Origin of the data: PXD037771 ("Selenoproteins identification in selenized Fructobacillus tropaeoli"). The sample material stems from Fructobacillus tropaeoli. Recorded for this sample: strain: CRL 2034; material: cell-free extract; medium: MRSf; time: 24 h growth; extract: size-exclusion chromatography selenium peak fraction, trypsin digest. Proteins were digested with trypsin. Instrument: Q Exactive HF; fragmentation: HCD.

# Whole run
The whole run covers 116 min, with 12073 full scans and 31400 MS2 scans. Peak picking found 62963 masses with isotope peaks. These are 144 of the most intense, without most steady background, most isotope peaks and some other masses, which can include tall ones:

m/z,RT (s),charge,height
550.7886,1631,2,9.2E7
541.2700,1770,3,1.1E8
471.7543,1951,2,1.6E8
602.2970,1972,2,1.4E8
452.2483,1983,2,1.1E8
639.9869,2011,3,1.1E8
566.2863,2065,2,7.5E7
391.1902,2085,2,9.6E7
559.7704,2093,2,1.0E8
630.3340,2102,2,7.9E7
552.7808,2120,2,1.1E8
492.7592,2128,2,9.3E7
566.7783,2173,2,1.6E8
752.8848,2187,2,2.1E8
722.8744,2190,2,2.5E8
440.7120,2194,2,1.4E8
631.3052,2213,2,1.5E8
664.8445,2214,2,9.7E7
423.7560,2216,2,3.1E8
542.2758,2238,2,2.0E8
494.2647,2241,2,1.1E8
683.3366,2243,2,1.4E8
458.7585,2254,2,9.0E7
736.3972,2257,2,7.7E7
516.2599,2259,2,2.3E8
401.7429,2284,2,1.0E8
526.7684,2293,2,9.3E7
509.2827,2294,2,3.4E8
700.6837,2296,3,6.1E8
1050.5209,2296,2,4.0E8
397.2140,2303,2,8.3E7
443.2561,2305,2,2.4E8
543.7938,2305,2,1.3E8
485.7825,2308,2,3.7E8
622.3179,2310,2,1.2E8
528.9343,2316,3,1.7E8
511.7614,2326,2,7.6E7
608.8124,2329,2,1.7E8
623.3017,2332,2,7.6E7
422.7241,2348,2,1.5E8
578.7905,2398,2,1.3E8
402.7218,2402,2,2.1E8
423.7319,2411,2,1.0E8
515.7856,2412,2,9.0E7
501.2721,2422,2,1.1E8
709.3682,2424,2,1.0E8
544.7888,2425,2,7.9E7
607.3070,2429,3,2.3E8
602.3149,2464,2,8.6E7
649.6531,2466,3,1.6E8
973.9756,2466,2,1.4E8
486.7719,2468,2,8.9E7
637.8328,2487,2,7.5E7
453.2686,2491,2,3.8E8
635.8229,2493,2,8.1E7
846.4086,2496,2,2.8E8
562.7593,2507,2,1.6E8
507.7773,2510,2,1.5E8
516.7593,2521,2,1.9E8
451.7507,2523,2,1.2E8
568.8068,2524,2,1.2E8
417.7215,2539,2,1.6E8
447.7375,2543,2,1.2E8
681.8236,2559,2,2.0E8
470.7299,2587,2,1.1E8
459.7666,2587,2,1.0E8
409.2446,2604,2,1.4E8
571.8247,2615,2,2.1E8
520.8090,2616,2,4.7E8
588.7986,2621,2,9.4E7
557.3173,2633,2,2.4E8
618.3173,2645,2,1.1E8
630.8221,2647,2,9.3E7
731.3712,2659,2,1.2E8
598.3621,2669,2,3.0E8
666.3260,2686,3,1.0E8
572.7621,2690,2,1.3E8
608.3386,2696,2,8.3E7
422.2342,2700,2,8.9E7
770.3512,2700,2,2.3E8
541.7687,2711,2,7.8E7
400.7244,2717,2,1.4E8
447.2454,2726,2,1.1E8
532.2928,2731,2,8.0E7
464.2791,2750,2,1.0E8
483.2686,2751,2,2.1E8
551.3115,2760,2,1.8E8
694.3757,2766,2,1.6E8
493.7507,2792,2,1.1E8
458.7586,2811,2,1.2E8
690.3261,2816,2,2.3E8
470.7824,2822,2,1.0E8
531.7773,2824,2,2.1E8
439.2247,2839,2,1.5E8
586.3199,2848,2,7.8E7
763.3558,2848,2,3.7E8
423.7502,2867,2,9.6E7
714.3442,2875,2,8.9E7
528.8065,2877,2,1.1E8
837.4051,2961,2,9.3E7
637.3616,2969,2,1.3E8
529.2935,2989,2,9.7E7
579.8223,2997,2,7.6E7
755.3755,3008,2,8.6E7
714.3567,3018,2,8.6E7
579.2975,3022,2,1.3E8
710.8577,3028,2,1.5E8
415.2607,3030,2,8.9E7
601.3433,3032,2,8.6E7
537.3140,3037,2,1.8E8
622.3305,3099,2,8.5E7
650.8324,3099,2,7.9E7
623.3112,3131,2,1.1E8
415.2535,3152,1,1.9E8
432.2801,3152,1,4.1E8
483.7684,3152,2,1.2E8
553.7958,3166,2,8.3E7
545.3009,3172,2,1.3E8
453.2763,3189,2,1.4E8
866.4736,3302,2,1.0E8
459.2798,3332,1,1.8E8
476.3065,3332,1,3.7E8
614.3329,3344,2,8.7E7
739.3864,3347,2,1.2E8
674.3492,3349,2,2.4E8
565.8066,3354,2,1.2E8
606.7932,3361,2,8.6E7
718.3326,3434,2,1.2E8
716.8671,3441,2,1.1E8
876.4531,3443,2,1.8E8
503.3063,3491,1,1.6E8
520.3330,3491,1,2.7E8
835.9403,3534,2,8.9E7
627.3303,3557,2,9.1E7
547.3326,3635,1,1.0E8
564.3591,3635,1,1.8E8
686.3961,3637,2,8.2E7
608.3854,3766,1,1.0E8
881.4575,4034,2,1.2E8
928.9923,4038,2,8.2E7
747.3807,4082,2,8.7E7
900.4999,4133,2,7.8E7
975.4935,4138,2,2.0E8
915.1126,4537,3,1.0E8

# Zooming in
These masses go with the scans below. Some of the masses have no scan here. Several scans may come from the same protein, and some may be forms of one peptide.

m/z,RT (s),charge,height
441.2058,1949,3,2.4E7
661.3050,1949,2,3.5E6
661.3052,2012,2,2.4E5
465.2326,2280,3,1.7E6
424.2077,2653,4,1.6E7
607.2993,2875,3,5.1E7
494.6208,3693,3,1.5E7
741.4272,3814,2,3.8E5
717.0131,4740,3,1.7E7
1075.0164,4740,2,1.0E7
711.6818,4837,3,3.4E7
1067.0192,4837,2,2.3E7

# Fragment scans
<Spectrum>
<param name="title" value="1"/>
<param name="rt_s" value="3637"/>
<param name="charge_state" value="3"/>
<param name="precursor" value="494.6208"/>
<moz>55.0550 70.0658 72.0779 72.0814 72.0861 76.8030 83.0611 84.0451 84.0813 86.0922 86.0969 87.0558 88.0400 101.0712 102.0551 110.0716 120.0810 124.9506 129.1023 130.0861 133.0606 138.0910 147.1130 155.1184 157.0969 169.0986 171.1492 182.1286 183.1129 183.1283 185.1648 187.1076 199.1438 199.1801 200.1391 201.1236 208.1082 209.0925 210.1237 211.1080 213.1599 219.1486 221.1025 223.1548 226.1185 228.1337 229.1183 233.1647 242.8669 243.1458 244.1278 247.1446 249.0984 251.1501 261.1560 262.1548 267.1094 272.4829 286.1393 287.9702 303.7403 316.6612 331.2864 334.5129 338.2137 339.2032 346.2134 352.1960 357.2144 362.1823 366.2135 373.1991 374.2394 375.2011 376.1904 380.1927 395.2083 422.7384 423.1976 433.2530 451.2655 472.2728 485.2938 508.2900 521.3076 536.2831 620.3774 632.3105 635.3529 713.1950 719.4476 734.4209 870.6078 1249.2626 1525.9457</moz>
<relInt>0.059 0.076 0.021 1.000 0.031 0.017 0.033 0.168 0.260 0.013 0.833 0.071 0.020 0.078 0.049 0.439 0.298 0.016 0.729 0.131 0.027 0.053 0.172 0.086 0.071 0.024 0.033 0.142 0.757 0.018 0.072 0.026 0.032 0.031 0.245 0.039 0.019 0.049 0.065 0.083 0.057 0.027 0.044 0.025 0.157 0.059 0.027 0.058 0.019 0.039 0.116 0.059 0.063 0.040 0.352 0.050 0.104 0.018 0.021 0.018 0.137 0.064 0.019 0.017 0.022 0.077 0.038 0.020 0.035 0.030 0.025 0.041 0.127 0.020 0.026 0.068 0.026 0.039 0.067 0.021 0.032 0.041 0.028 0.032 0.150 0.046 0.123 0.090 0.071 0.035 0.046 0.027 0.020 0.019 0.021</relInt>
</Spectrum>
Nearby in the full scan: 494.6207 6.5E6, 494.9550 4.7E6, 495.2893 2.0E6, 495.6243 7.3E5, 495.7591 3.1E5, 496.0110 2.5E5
Peaks accounted for: 72.0814 immonium V | 86.0969 immonium L/I | 129.1023 y1-H2O | 110.0716 immonium H | 261.1560 y2 | 120.0810 immonium F | 84.0813 immonium K-NH3 | 200.1391 a2 | 147.1130 y1 | 84.0451 immonium E-H2O | 521.3076 y4 | 130.0861 y1-NH3 | 374.2394 y3 | 620.3774 y5 | 244.1278 y2-NH3 | 267.1094 int(EH) | 632.3105 b6-H2O | 211.1080 b2-NH3 | 101.0712 a1 | 185.1648 int(LV-CO) | 157.0969 int(VG) | 87.0558 immonium N | 380.1927 int(EHL) | 423.1976 int(GVEH) | 210.1237 b2-H2O | 316.6612 b6-H2O++ | 249.0984 int(EH-H2O) | 247.1446 int(VF) | 228.1337 b2 | 213.1599 int(LV) | 102.0551 immonium E | 719.4476 y6 | 373.1991 b7-H2O++ | 472.2728 b9-H2O++ | 251.1501 int(HL) | 422.7384 b8-H2O++ | 243.1458 y2-H2O | 201.1236 int(VE-CO) | 346.2134 int(VVF) | 357.2144 y3-NH3 | 171.1492 int(VV-CO) | 199.1438 int(VV) | 362.1823 int(EHL-H2O) | 485.2938 y8++ | 229.1183 int(VE) | 219.1486 int(VF-CO) | 366.2135 b4-H2O | 223.1548 int(HL-CO) | 286.1393 int(GVE) | 375.2011 int(FLN)
Candidates:
  QVGVEHLVVFLNK [99%]
Protein: Elongation factor Tu (tuf, A0A3F3H228)

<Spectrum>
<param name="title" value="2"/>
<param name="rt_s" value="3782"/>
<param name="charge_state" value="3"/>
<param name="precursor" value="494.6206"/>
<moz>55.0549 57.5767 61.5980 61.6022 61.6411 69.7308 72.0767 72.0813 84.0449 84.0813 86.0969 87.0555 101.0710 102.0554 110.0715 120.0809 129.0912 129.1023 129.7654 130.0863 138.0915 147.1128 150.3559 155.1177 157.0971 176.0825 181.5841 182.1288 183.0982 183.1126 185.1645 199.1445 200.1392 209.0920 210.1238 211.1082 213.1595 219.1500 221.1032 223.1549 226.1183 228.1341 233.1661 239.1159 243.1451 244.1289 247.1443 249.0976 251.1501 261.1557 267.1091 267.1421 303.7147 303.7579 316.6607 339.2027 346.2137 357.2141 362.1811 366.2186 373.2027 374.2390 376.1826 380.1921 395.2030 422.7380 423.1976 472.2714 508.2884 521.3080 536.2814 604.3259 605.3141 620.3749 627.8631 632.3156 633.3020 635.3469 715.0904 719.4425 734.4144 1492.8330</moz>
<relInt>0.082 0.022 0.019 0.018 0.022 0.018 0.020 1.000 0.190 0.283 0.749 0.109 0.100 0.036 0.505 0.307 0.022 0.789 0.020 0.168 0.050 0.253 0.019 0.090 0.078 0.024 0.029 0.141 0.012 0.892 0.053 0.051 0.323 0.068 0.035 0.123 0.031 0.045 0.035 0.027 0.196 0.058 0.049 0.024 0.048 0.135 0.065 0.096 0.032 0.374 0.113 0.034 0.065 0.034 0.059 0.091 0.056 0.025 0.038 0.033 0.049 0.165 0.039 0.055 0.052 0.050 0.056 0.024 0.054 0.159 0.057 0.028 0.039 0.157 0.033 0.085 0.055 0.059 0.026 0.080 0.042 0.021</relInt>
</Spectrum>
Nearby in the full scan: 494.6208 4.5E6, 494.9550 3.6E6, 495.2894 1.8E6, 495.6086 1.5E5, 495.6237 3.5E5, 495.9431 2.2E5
Same precursor as scan 1, but 2 min later. The peaks in common include scan 1's b2, y1, y2, y3, y4, y5 and y6.
Peaks accounted for: 72.0813 immonium V | 129.1023 y1-H2O | 86.0969 immonium L/I | 110.0715 immonium H | 261.1557 y2 | 200.1392 a2 | 120.0809 immonium F | 84.0813 immonium K-NH3 | 147.1128 y1 | 84.0449 immonium E-H2O | 130.0863 y1-NH3 | 374.2390 y3 | 521.3080 y4 | 620.3749 y5 | 244.1289 y2-NH3 | 211.1082 b2-NH3 | 267.1091 int(EH) | 87.0555 immonium N | 101.0710 a1 | 249.0976 int(EH-H2O) | 632.3156 b6-H2O | 719.4425 y6 | 157.0971 int(VG) | 247.1443 int(VF) | 316.6607 b6-H2O++ | 228.1341 b2 | 423.1976 int(GVEH) | 346.2137 int(VVF) | 633.3020 b6-NH3 | 380.1921 int(EHL) | 185.1645 int(LV-CO) | 199.1445 int(VV) | 422.7380 b8-H2O++ | 373.2027 b7-H2O++ | 243.1451 y2-H2O | 219.1500 int(VF-CO) | 362.1811 int(EHL-H2O) | 102.0554 immonium E | 210.1238 b2-H2O | 267.1421 b3-H2O | 627.8631 y11++ | 251.1501 int(HL) | 213.1595 int(LV) | 223.1549 int(HL-CO) | 357.2141 y3-NH3 | 472.2714 b9-H2O++ | 239.1159 int(EH-CO)
Candidates:
  QVGVEHLVVFLNK [99%]
Protein: Elongation factor Tu (tuf, A0A3F3H228)

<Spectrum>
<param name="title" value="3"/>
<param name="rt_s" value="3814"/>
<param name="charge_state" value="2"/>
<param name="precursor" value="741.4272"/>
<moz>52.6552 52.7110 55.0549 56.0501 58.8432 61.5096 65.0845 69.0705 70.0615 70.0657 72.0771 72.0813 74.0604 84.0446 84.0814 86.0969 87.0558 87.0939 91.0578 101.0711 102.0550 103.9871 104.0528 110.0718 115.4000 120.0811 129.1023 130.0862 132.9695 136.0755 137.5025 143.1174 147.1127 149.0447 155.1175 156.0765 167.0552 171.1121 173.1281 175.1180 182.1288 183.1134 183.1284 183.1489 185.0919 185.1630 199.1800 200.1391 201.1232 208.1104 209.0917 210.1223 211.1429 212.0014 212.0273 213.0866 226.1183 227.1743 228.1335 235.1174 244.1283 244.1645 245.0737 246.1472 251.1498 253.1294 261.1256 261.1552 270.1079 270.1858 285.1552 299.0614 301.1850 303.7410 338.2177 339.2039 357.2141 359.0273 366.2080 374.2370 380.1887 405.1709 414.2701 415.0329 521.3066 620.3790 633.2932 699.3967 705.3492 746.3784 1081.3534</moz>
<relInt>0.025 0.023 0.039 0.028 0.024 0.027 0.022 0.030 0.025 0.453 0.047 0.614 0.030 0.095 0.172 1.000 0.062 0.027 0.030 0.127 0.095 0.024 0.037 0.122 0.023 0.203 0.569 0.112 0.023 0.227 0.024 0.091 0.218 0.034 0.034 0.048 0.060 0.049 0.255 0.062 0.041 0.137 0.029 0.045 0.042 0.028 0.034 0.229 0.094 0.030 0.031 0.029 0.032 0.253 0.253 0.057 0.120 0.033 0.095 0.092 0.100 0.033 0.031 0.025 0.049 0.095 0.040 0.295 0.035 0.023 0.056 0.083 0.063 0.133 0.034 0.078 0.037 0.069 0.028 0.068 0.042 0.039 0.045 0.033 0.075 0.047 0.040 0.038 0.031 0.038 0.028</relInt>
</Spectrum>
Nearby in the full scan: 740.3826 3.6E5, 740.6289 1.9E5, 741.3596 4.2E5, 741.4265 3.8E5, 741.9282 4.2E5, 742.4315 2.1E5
The same neutral mass as scan 2, at another charge. The peaks in common include that scan's b2, y1, y2, y3, y4 and y5.
Peaks accounted for: 86.0969 immonium L/I | 72.0813 immonium V | 129.1023 y1-H2O | 261.1552 y2 | 200.1391 a2 | 147.1127 y1 | 120.0811 immonium F | 84.0814 immonium K-NH3 | 101.0711 a1 | 110.0718 immonium H | 130.0862 y1-NH3 | 244.1283 y2-NH3 | 228.1335 b2 | 84.0446 immonium E-H2O | 102.0550 immonium E | 521.3066 y4 | 374.2370 y3 | 87.0558 immonium N | 285.1552 b3 | 251.1498 int(HL) | 620.3790 y5 | 633.2932 b6-NH3 | 746.3784 b7-NH3 | 357.2141 y3-NH3 | 210.1223 b2-H2O
Candidates:
  QVGVEHLVVFLNK [99%]
Protein: Elongation factor Tu (tuf, A0A3F3H228)

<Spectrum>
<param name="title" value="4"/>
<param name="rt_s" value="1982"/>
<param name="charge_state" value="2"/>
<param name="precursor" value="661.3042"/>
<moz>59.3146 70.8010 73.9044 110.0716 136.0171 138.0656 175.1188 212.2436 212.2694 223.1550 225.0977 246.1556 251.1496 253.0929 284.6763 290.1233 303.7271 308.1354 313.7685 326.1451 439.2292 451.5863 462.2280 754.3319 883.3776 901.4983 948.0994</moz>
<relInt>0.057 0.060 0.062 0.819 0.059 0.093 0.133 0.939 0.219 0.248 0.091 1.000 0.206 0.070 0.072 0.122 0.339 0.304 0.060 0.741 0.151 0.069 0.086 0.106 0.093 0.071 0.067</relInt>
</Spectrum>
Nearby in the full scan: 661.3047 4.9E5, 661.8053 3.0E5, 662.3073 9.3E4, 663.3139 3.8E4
Peaks accounted for: 246.1556 y2 | 110.0716 immonium H | 326.1451 b3 | 308.1354 b3-H2O | 223.1550 int(HI-CO) | 251.1496 int(HI) | 439.2292 b4 | 175.1188 y1 | 754.3319 y6 | 883.3776 y7 | 225.0977 int(SH) | 462.2280 y4
Candidates:
  TSHIEYETDAR [99%]
Protein: Elongation factor Tu (tuf, A0A3F3H228)

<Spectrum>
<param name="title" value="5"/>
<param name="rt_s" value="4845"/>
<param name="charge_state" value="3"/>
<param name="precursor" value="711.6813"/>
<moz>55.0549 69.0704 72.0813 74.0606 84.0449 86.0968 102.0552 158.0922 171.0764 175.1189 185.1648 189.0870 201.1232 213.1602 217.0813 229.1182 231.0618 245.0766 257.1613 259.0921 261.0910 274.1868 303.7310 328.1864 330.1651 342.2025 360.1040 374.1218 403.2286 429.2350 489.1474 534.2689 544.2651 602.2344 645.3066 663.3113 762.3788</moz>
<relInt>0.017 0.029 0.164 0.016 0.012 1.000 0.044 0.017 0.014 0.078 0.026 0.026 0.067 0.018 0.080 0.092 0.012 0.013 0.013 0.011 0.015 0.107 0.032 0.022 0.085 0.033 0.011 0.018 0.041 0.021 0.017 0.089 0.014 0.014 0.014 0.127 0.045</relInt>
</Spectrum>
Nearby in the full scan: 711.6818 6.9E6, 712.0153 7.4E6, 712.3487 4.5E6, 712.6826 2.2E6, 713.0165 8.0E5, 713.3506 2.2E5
Peaks accounted for: 86.0968 immonium L/I | 72.0813 immonium V | 663.3113 y5 | 274.1868 y2 | 229.1182 int(DL) | 534.2689 y4 | 330.1651 b3 | 217.0813 b2 | 175.1189 y1 | 201.1232 int(DL-CO) | 762.3788 y6 | 102.0552 immonium E | 403.2286 y3 | 342.2025 int(LID) | 189.0870 a2 | 185.1648 int(LV-CO) | 328.1864 int(DLV) | 429.2350 b4 | 213.1602 int(LV) | 158.0922 y1-NH3 | 489.1474 int(DDEE) | 74.0606 a1 | 261.0910 int(EM) | 544.2651 b5 | 645.3066 y5-H2O | 257.1613 y2-NH3 | 245.0766 int(DE) | 84.0449 immonium E-H2O | 231.0618 int(DD) | 259.0921 int(EE) | 360.1040 int(DDE)
Candidates:
  TDLVDDEELIDLVEMEVR [99%]
Protein: Elongation factor Tu (tuf, A0A3F3H228)

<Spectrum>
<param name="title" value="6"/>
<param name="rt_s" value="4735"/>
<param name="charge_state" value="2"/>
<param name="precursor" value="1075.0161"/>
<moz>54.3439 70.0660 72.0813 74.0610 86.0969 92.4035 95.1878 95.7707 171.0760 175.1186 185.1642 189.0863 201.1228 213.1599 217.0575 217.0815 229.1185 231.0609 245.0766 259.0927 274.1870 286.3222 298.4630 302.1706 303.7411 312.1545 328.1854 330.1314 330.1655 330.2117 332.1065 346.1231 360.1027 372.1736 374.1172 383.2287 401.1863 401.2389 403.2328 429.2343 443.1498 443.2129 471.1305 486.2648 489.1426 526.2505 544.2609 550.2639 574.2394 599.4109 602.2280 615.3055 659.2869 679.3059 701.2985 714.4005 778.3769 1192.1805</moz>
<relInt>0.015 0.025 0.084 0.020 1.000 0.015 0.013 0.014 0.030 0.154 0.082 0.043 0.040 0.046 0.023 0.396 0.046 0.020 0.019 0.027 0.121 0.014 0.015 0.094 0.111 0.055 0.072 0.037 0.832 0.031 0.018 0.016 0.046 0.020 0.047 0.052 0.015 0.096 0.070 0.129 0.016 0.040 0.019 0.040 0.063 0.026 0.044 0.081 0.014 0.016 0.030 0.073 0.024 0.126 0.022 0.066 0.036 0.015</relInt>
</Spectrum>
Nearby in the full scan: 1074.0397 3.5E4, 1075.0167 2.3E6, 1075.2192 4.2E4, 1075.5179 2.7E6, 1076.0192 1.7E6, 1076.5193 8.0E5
Compared with scan 5, the neutral mass is about 16.00 Da heavier. The peaks in common include that scan's b2, b3, b4, b5, y1, y2 and y3. Moved by the same mass: that scan's y4 to 550.2639, y5 to 679.3059, y6 to 778.3769.
Peaks accounted for: 86.0969 immonium L/I | 330.1655 b3 | 217.0815 b2 | 175.1186 y1 | 429.2343 b4 | 679.3059 y5 | 274.1870 y2 | 401.2389 a4 | 302.1706 a3 | 72.0813 immonium V | 185.1642 int(LV-CO) | 550.2639 y4 | 615.3055 y5-CH4SO | 328.1854 int(DLV) | 403.2328 y3 | 489.1426 int(DDEE) | 312.1545 b3-H2O | 374.1172 int(DEE) | 229.1185 int(DL) | 360.1027 int(DDE) | 213.1599 int(LV) | 544.2609 b5 | 189.0863 a2 | 201.1228 int(DL-CO) | 443.2129 int(DLVD) | 486.2648 y4-CH4SO | 330.1314 int(VDD) | 778.3769 y6 | 259.0927 int(EE) | 526.2505 b5-H2O | 659.2869 b6 | 372.1736 int(EEL) | 231.0609 int(DD) | 74.0610 a1 | 245.0766 int(DE)
Candidates:
  TDLVDDEELIDLVEM(ox)EVR [99%]
Protein: Elongation factor Tu (tuf, A0A3F3H228)

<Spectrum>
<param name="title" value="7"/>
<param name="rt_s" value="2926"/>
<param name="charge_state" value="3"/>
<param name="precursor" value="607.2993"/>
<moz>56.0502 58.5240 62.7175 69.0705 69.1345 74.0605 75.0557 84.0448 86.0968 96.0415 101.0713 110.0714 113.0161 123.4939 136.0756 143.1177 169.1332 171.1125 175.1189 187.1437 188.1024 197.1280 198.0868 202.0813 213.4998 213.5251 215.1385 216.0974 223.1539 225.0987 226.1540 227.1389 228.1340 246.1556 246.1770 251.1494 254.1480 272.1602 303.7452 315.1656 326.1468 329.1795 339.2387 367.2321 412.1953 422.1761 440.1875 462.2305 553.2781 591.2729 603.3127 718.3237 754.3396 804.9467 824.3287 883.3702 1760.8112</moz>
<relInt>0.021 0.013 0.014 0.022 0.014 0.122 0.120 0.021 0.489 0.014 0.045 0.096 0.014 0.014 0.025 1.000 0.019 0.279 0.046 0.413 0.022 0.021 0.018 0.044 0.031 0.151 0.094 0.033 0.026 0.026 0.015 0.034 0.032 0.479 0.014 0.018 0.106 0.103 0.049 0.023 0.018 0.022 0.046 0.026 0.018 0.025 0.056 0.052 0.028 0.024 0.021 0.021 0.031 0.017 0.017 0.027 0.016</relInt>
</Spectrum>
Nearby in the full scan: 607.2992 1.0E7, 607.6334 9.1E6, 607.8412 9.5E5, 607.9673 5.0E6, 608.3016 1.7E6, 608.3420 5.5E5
Against scan 4, the neutral mass is about 498.28 Da heavier. The peaks in common include that scan's y1, y2, y4, y6 and y7.
Peaks accounted for: 143.1177 a2 | 86.0968 immonium L/I | 246.1556 y2 | 187.1437 int(IT-CO) | 171.1125 b2 | 74.0605 immonium T | 254.1480 b3-H2O | 272.1602 b3 | 110.0714 immonium H | 215.1385 int(IT) | 440.1875 int(NTSH) | 462.2305 y4 | 175.1189 y1 | 216.0974 int(NT) | 228.1340 int(IN) | 754.3396 y6 | 883.3702 y7 | 225.0987 int(SH) | 367.2321 b4-H2O | 223.1539 int(HI-CO) | 136.0756 immonium Y | 591.2729 y5 | 329.1795 int(TIN) | 188.1024 int(NT-CO) | 84.0448 immonium E-H2O | 197.1280 int(IT-H2O) | 718.3237 y12++ | 251.1494 int(HI) | 326.1468 int(TSH) | 198.0868 int(NT-H2O)
Candidates:
  GITINTSHIEYETDAR [99%]
Protein: Elongation factor Tu (tuf, A0A3F3H228)

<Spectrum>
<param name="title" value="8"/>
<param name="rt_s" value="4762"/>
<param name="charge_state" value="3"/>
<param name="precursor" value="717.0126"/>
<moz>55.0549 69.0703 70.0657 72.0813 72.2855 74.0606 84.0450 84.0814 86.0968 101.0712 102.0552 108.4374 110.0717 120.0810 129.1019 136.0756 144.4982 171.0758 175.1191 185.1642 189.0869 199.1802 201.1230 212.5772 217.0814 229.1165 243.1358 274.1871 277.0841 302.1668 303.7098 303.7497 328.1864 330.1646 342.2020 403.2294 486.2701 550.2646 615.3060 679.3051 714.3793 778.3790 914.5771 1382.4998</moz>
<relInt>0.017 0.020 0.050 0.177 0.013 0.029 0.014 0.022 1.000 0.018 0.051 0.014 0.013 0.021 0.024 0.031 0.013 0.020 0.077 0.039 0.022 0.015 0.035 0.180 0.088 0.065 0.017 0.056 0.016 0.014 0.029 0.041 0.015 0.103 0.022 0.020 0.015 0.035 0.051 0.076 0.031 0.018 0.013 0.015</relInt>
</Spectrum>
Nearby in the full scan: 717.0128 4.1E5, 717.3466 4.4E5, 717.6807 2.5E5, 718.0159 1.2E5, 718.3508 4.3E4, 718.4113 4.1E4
The same neutral mass as scan 6, in a different charge state and at about the same time. Shared peaks include that scan's b2, b3, y1, y2, y3, y4, y5 and y6.
Peaks accounted for: 86.0968 immonium L/I | 72.0813 immonium V | 330.1646 b3 | 217.0814 b2 | 175.1191 y1 | 679.3051 y5 | 229.1165 int(DL) | 274.1871 y2 | 102.0552 immonium E | 615.3060 y5-CH4SO | 201.1230 int(DL-CO) | 550.2646 y4 | 714.3793 y6-CH4SO | 74.0606 a1 | 189.0869 a2 | 342.2020 int(LID) | 403.2294 y3 | 778.3790 y6 | 243.1358 int(EL) | 277.0841 int(EM(ox)) | 328.1864 int(DLV) | 486.2701 y4-CH4SO | 84.0450 immonium E-H2O | 302.1668 a3
Candidates:
  TDLVDDEELIDLVEM(ox)EVR [90%]
Protein: Elongation factor Tu (tuf, A0A3F3H228)

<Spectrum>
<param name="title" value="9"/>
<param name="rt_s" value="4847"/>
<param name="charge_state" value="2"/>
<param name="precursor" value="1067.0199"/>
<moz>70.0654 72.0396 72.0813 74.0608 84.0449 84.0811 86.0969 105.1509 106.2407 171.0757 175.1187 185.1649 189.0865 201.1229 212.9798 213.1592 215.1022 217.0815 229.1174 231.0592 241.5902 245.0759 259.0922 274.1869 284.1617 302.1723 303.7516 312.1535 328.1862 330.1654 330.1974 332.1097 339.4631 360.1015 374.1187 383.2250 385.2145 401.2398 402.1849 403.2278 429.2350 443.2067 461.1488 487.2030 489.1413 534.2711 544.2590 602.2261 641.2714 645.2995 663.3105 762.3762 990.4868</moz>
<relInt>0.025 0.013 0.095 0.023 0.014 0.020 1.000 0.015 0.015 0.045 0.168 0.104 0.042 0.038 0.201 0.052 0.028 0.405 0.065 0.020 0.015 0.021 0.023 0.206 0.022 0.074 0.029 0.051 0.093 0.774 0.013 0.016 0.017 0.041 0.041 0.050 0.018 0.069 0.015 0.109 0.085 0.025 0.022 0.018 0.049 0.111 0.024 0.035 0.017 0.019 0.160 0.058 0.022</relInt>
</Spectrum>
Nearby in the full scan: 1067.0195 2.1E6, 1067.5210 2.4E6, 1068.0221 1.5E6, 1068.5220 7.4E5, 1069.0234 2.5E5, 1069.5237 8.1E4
Same neutral mass as scan 5, at another charge and at about the same time. The peaks in common include that scan's b4, b5, y1, y2, y3, y4, y5 and y6.
Peaks accounted for: 86.0969 immonium L/I | 330.1654 b3 | 217.0815 b2 | 274.1869 y2 | 175.1187 y1 | 663.3105 y5 | 534.2711 y4 | 403.2278 y3 | 185.1649 int(LV-CO) | 72.0813 immonium V | 328.1862 int(DLV) | 429.2350 b4 | 302.1723 a3 | 401.2398 a4 | 229.1174 int(DL) | 762.3762 y6 | 213.1592 int(LV) | 312.1535 b3-H2O | 189.0865 a2 | 374.1187 int(DEE) | 360.1015 int(DDE) | 201.1229 int(DL-CO) | 215.1022 int(VD) | 544.2590 b5 | 259.0922 int(EE) | 74.0608 a1 | 990.4868 y8 | 245.0759 int(DE) | 231.0592 int(DD) | 645.2995 y5-H2O | 487.2030 int(DEEL) | 385.2145 y3-H2O | 641.2714 b6-H2O | 84.0449 immonium E-H2O
Candidates:
  TDLVDDEELIDLVEMEVR [99%]
Protein: Elongation factor Tu (tuf, A0A3F3H228)

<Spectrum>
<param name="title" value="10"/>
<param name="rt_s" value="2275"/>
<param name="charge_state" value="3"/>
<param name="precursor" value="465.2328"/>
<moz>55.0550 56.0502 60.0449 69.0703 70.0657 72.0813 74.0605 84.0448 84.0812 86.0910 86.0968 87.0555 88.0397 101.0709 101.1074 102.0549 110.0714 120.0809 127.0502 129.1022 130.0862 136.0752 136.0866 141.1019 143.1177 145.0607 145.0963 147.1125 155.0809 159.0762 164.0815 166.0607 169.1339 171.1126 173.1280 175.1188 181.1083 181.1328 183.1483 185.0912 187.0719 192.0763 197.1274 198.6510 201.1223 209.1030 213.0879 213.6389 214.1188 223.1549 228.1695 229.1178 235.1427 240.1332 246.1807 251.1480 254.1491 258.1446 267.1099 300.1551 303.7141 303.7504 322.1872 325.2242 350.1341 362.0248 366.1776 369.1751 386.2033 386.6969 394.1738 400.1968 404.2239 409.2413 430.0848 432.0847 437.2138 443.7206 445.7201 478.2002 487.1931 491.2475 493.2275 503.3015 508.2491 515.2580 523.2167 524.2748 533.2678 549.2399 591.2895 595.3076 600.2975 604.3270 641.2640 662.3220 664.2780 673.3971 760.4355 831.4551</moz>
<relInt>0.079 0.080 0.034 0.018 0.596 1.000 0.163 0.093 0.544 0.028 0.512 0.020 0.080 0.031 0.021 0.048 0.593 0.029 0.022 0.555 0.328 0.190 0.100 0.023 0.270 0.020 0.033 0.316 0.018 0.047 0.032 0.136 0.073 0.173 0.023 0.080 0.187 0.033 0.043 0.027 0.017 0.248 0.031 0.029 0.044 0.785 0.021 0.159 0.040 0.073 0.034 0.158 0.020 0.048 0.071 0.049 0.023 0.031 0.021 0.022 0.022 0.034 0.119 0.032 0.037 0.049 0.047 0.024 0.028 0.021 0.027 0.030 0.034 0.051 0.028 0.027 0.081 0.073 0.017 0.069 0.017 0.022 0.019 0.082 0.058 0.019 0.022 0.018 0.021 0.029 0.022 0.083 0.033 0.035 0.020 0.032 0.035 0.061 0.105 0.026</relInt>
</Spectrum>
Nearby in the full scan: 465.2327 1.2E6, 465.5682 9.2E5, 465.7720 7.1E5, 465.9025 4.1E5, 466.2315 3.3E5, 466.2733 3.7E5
Peaks accounted for: 72.0813 immonium V | 209.1030 b2 | 70.0657 immonium P | 110.0714 immonium H | 129.1022 y1-H2O | 84.0812 immonium K-NH3 | 86.0968 immonium L/I | 130.0862 y1-NH3 | 147.1125 y1 | 136.0752 immonium Y | 181.1083 a2 | 74.0605 y1++ | 229.1178 int(ID) | 322.1872 b3 | 595.3076 y5 | 437.2138 b4 | 88.0397 immonium D | 443.7206 y8++ | 223.1549 int(HI-CO) | 246.1807 y2 | 478.2002 int(PGHAD) | 508.2491 b5 | 409.2413 y3 | 251.1480 int(HI) | 159.0762 int(DA-CO) | 366.1776 int(HID) | 201.1223 int(ID-CO) | 350.1341 int(ADY) | 228.1695 y2-H2O | 662.3220 b7 | 400.1968 b8++ | 300.1551 int(IDA) | 101.1074 immonium K | 641.2640 int(PGHADY) | 493.2275 b10++ | 155.0809 int(PG) | 524.2748 y4 | 187.0719 int(DA) | 487.1931 int(HADY)
Candidates:
  AHIDAPGHADYVK [99%]
Protein: Elongation factor Tu (tuf, A0A3F3H228)

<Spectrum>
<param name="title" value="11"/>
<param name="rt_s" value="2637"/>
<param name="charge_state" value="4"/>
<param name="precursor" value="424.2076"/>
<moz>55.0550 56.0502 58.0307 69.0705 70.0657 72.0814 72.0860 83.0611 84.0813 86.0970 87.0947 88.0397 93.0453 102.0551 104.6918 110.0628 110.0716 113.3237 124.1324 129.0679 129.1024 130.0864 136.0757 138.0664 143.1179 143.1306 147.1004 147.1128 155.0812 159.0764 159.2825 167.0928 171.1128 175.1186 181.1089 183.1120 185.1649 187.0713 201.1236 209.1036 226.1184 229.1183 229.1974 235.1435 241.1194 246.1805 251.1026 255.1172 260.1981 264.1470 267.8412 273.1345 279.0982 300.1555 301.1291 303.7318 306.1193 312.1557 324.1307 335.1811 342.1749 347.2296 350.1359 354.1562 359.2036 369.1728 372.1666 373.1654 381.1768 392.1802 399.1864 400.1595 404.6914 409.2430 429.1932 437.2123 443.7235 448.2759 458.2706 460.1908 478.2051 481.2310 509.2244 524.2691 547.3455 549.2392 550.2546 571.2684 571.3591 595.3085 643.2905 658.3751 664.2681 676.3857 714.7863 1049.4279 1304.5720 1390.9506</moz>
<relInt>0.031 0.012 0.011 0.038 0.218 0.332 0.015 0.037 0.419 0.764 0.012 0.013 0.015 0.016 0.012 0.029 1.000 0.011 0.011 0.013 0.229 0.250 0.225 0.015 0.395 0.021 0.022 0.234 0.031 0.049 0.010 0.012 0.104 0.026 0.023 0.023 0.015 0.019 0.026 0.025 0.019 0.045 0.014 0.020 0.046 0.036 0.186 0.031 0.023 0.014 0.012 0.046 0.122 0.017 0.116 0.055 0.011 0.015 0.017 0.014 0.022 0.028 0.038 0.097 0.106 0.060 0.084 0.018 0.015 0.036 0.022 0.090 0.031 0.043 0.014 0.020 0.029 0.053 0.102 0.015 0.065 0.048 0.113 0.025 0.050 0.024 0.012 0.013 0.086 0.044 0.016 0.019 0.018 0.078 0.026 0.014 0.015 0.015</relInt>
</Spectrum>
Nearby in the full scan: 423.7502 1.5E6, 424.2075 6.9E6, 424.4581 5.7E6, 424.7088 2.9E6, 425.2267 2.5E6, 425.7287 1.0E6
Compared with scan 10, this peptide measures about 300.12 Da heavier. The peaks in common include that scan's y1, y2, y3, y4, y5 and y8++. Shifted by that mass, divided by the ion's charge: that scan's b2 to 509.2244 (b4 here), b8++ to 550.2546 (b10++ here), b10++ to 643.2905 (b12++ here).
Peaks accounted for: 110.0716 immonium H | 86.0970 immonium L/I | 84.0813 immonium K-NH3 | 72.0814 immonium V | 130.0864 y1-NH3 | 147.1128 y1 | 129.1024 y1-H2O | 136.0757 immonium Y | 70.0657 immonium P | 251.1026 int(DY-CO) | 279.0982 int(DY) | 301.1291 b2 | 509.2244 b4 | 354.1562 b3-H2O | 372.1666 b3 | 478.2051 int(PGHAD) | 369.1728 b6++ | 159.0764 int(DA-CO) | 481.2310 a4 | 273.1345 a2 | 229.1183 int(ID) | 595.3085 y5 | 409.2430 y3 | 350.1359 int(ADY) | 246.1805 y2 | 155.0812 int(PG) | 404.6914 b7++ | 255.1172 b4++ | 443.7235 y8++ | 201.1236 int(ID-CO) | 209.1036 int(AH) | 524.2691 y4 | 181.1089 int(AH-CO) | 437.2123 int(AHID) | 187.0713 int(DA) | 226.1184 int(APG) | 300.1555 int(IDA) | 324.1307 int(HAD) | 643.2905 b12++ | 429.1932 b12+++ | 88.0397 immonium D | 550.2546 b10++
Candidates:
  HYAHIDAPGHADYVK [99%]
Protein: Elongation factor Tu (tuf, A0A3F3H228)

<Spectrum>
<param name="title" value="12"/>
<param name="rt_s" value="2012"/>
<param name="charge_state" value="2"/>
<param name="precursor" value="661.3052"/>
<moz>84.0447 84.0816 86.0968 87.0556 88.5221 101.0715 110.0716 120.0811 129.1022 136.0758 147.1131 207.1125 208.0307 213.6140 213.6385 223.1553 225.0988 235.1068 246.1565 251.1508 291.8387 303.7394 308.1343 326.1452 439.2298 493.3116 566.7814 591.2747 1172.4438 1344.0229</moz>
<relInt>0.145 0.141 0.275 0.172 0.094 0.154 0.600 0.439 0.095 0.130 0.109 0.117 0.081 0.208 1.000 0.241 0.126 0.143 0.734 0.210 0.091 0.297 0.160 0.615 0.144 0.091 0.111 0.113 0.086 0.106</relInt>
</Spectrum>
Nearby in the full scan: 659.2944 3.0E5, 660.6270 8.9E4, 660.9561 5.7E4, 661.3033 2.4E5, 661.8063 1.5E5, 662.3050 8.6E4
The same precursor as scan 4 and at about the same time. Recurring here: scan 4's b3, b4 and y2.
Peaks accounted for: 246.1565 y2 | 326.1452 b3 | 110.0716 immonium H | 86.0968 immonium L/I | 308.1343 b3-H2O | 84.0447 immonium E-H2O | 439.2298 b4 | 136.0758 immonium Y | 591.2747 y5
Candidates:
  TSHIEYETDAR [80%]
Protein: Elongation factor Tu (tuf, A0A3F3H228), if the peptide is right

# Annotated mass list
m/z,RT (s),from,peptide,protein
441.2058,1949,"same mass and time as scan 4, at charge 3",TSHIEYETDAR,tuf
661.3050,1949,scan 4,TSHIEYETDAR,tuf
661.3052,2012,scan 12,TSHIEYETDAR (uncertain),"tuf, if the peptide is right"
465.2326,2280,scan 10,AHIDAPGHADYVK,tuf
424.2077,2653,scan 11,HYAHIDAPGHADYVK,tuf
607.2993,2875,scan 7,GITINTSHIEYETDAR,tuf
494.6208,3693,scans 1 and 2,QVGVEHLVVFLNK,tuf
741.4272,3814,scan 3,QVGVEHLVVFLNK,tuf
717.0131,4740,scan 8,TDLVDDEELIDLVEM(ox)EVR,tuf
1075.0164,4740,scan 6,TDLVDDEELIDLVEM(ox)EVR,tuf
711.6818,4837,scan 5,TDLVDDEELIDLVEMEVR,tuf
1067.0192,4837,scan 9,TDLVDDEELIDLVEMEVR,tuf

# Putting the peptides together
- Scans 1, 2, 3, 4, 5, 6, 7, 8, 9, 10 and 11: 6 peptides of Elongation factor Tu (tuf, A0A3F3H228). These scans cover residues 60-90 and 125-155 of its 395 residues. Scan 12 may belong here too.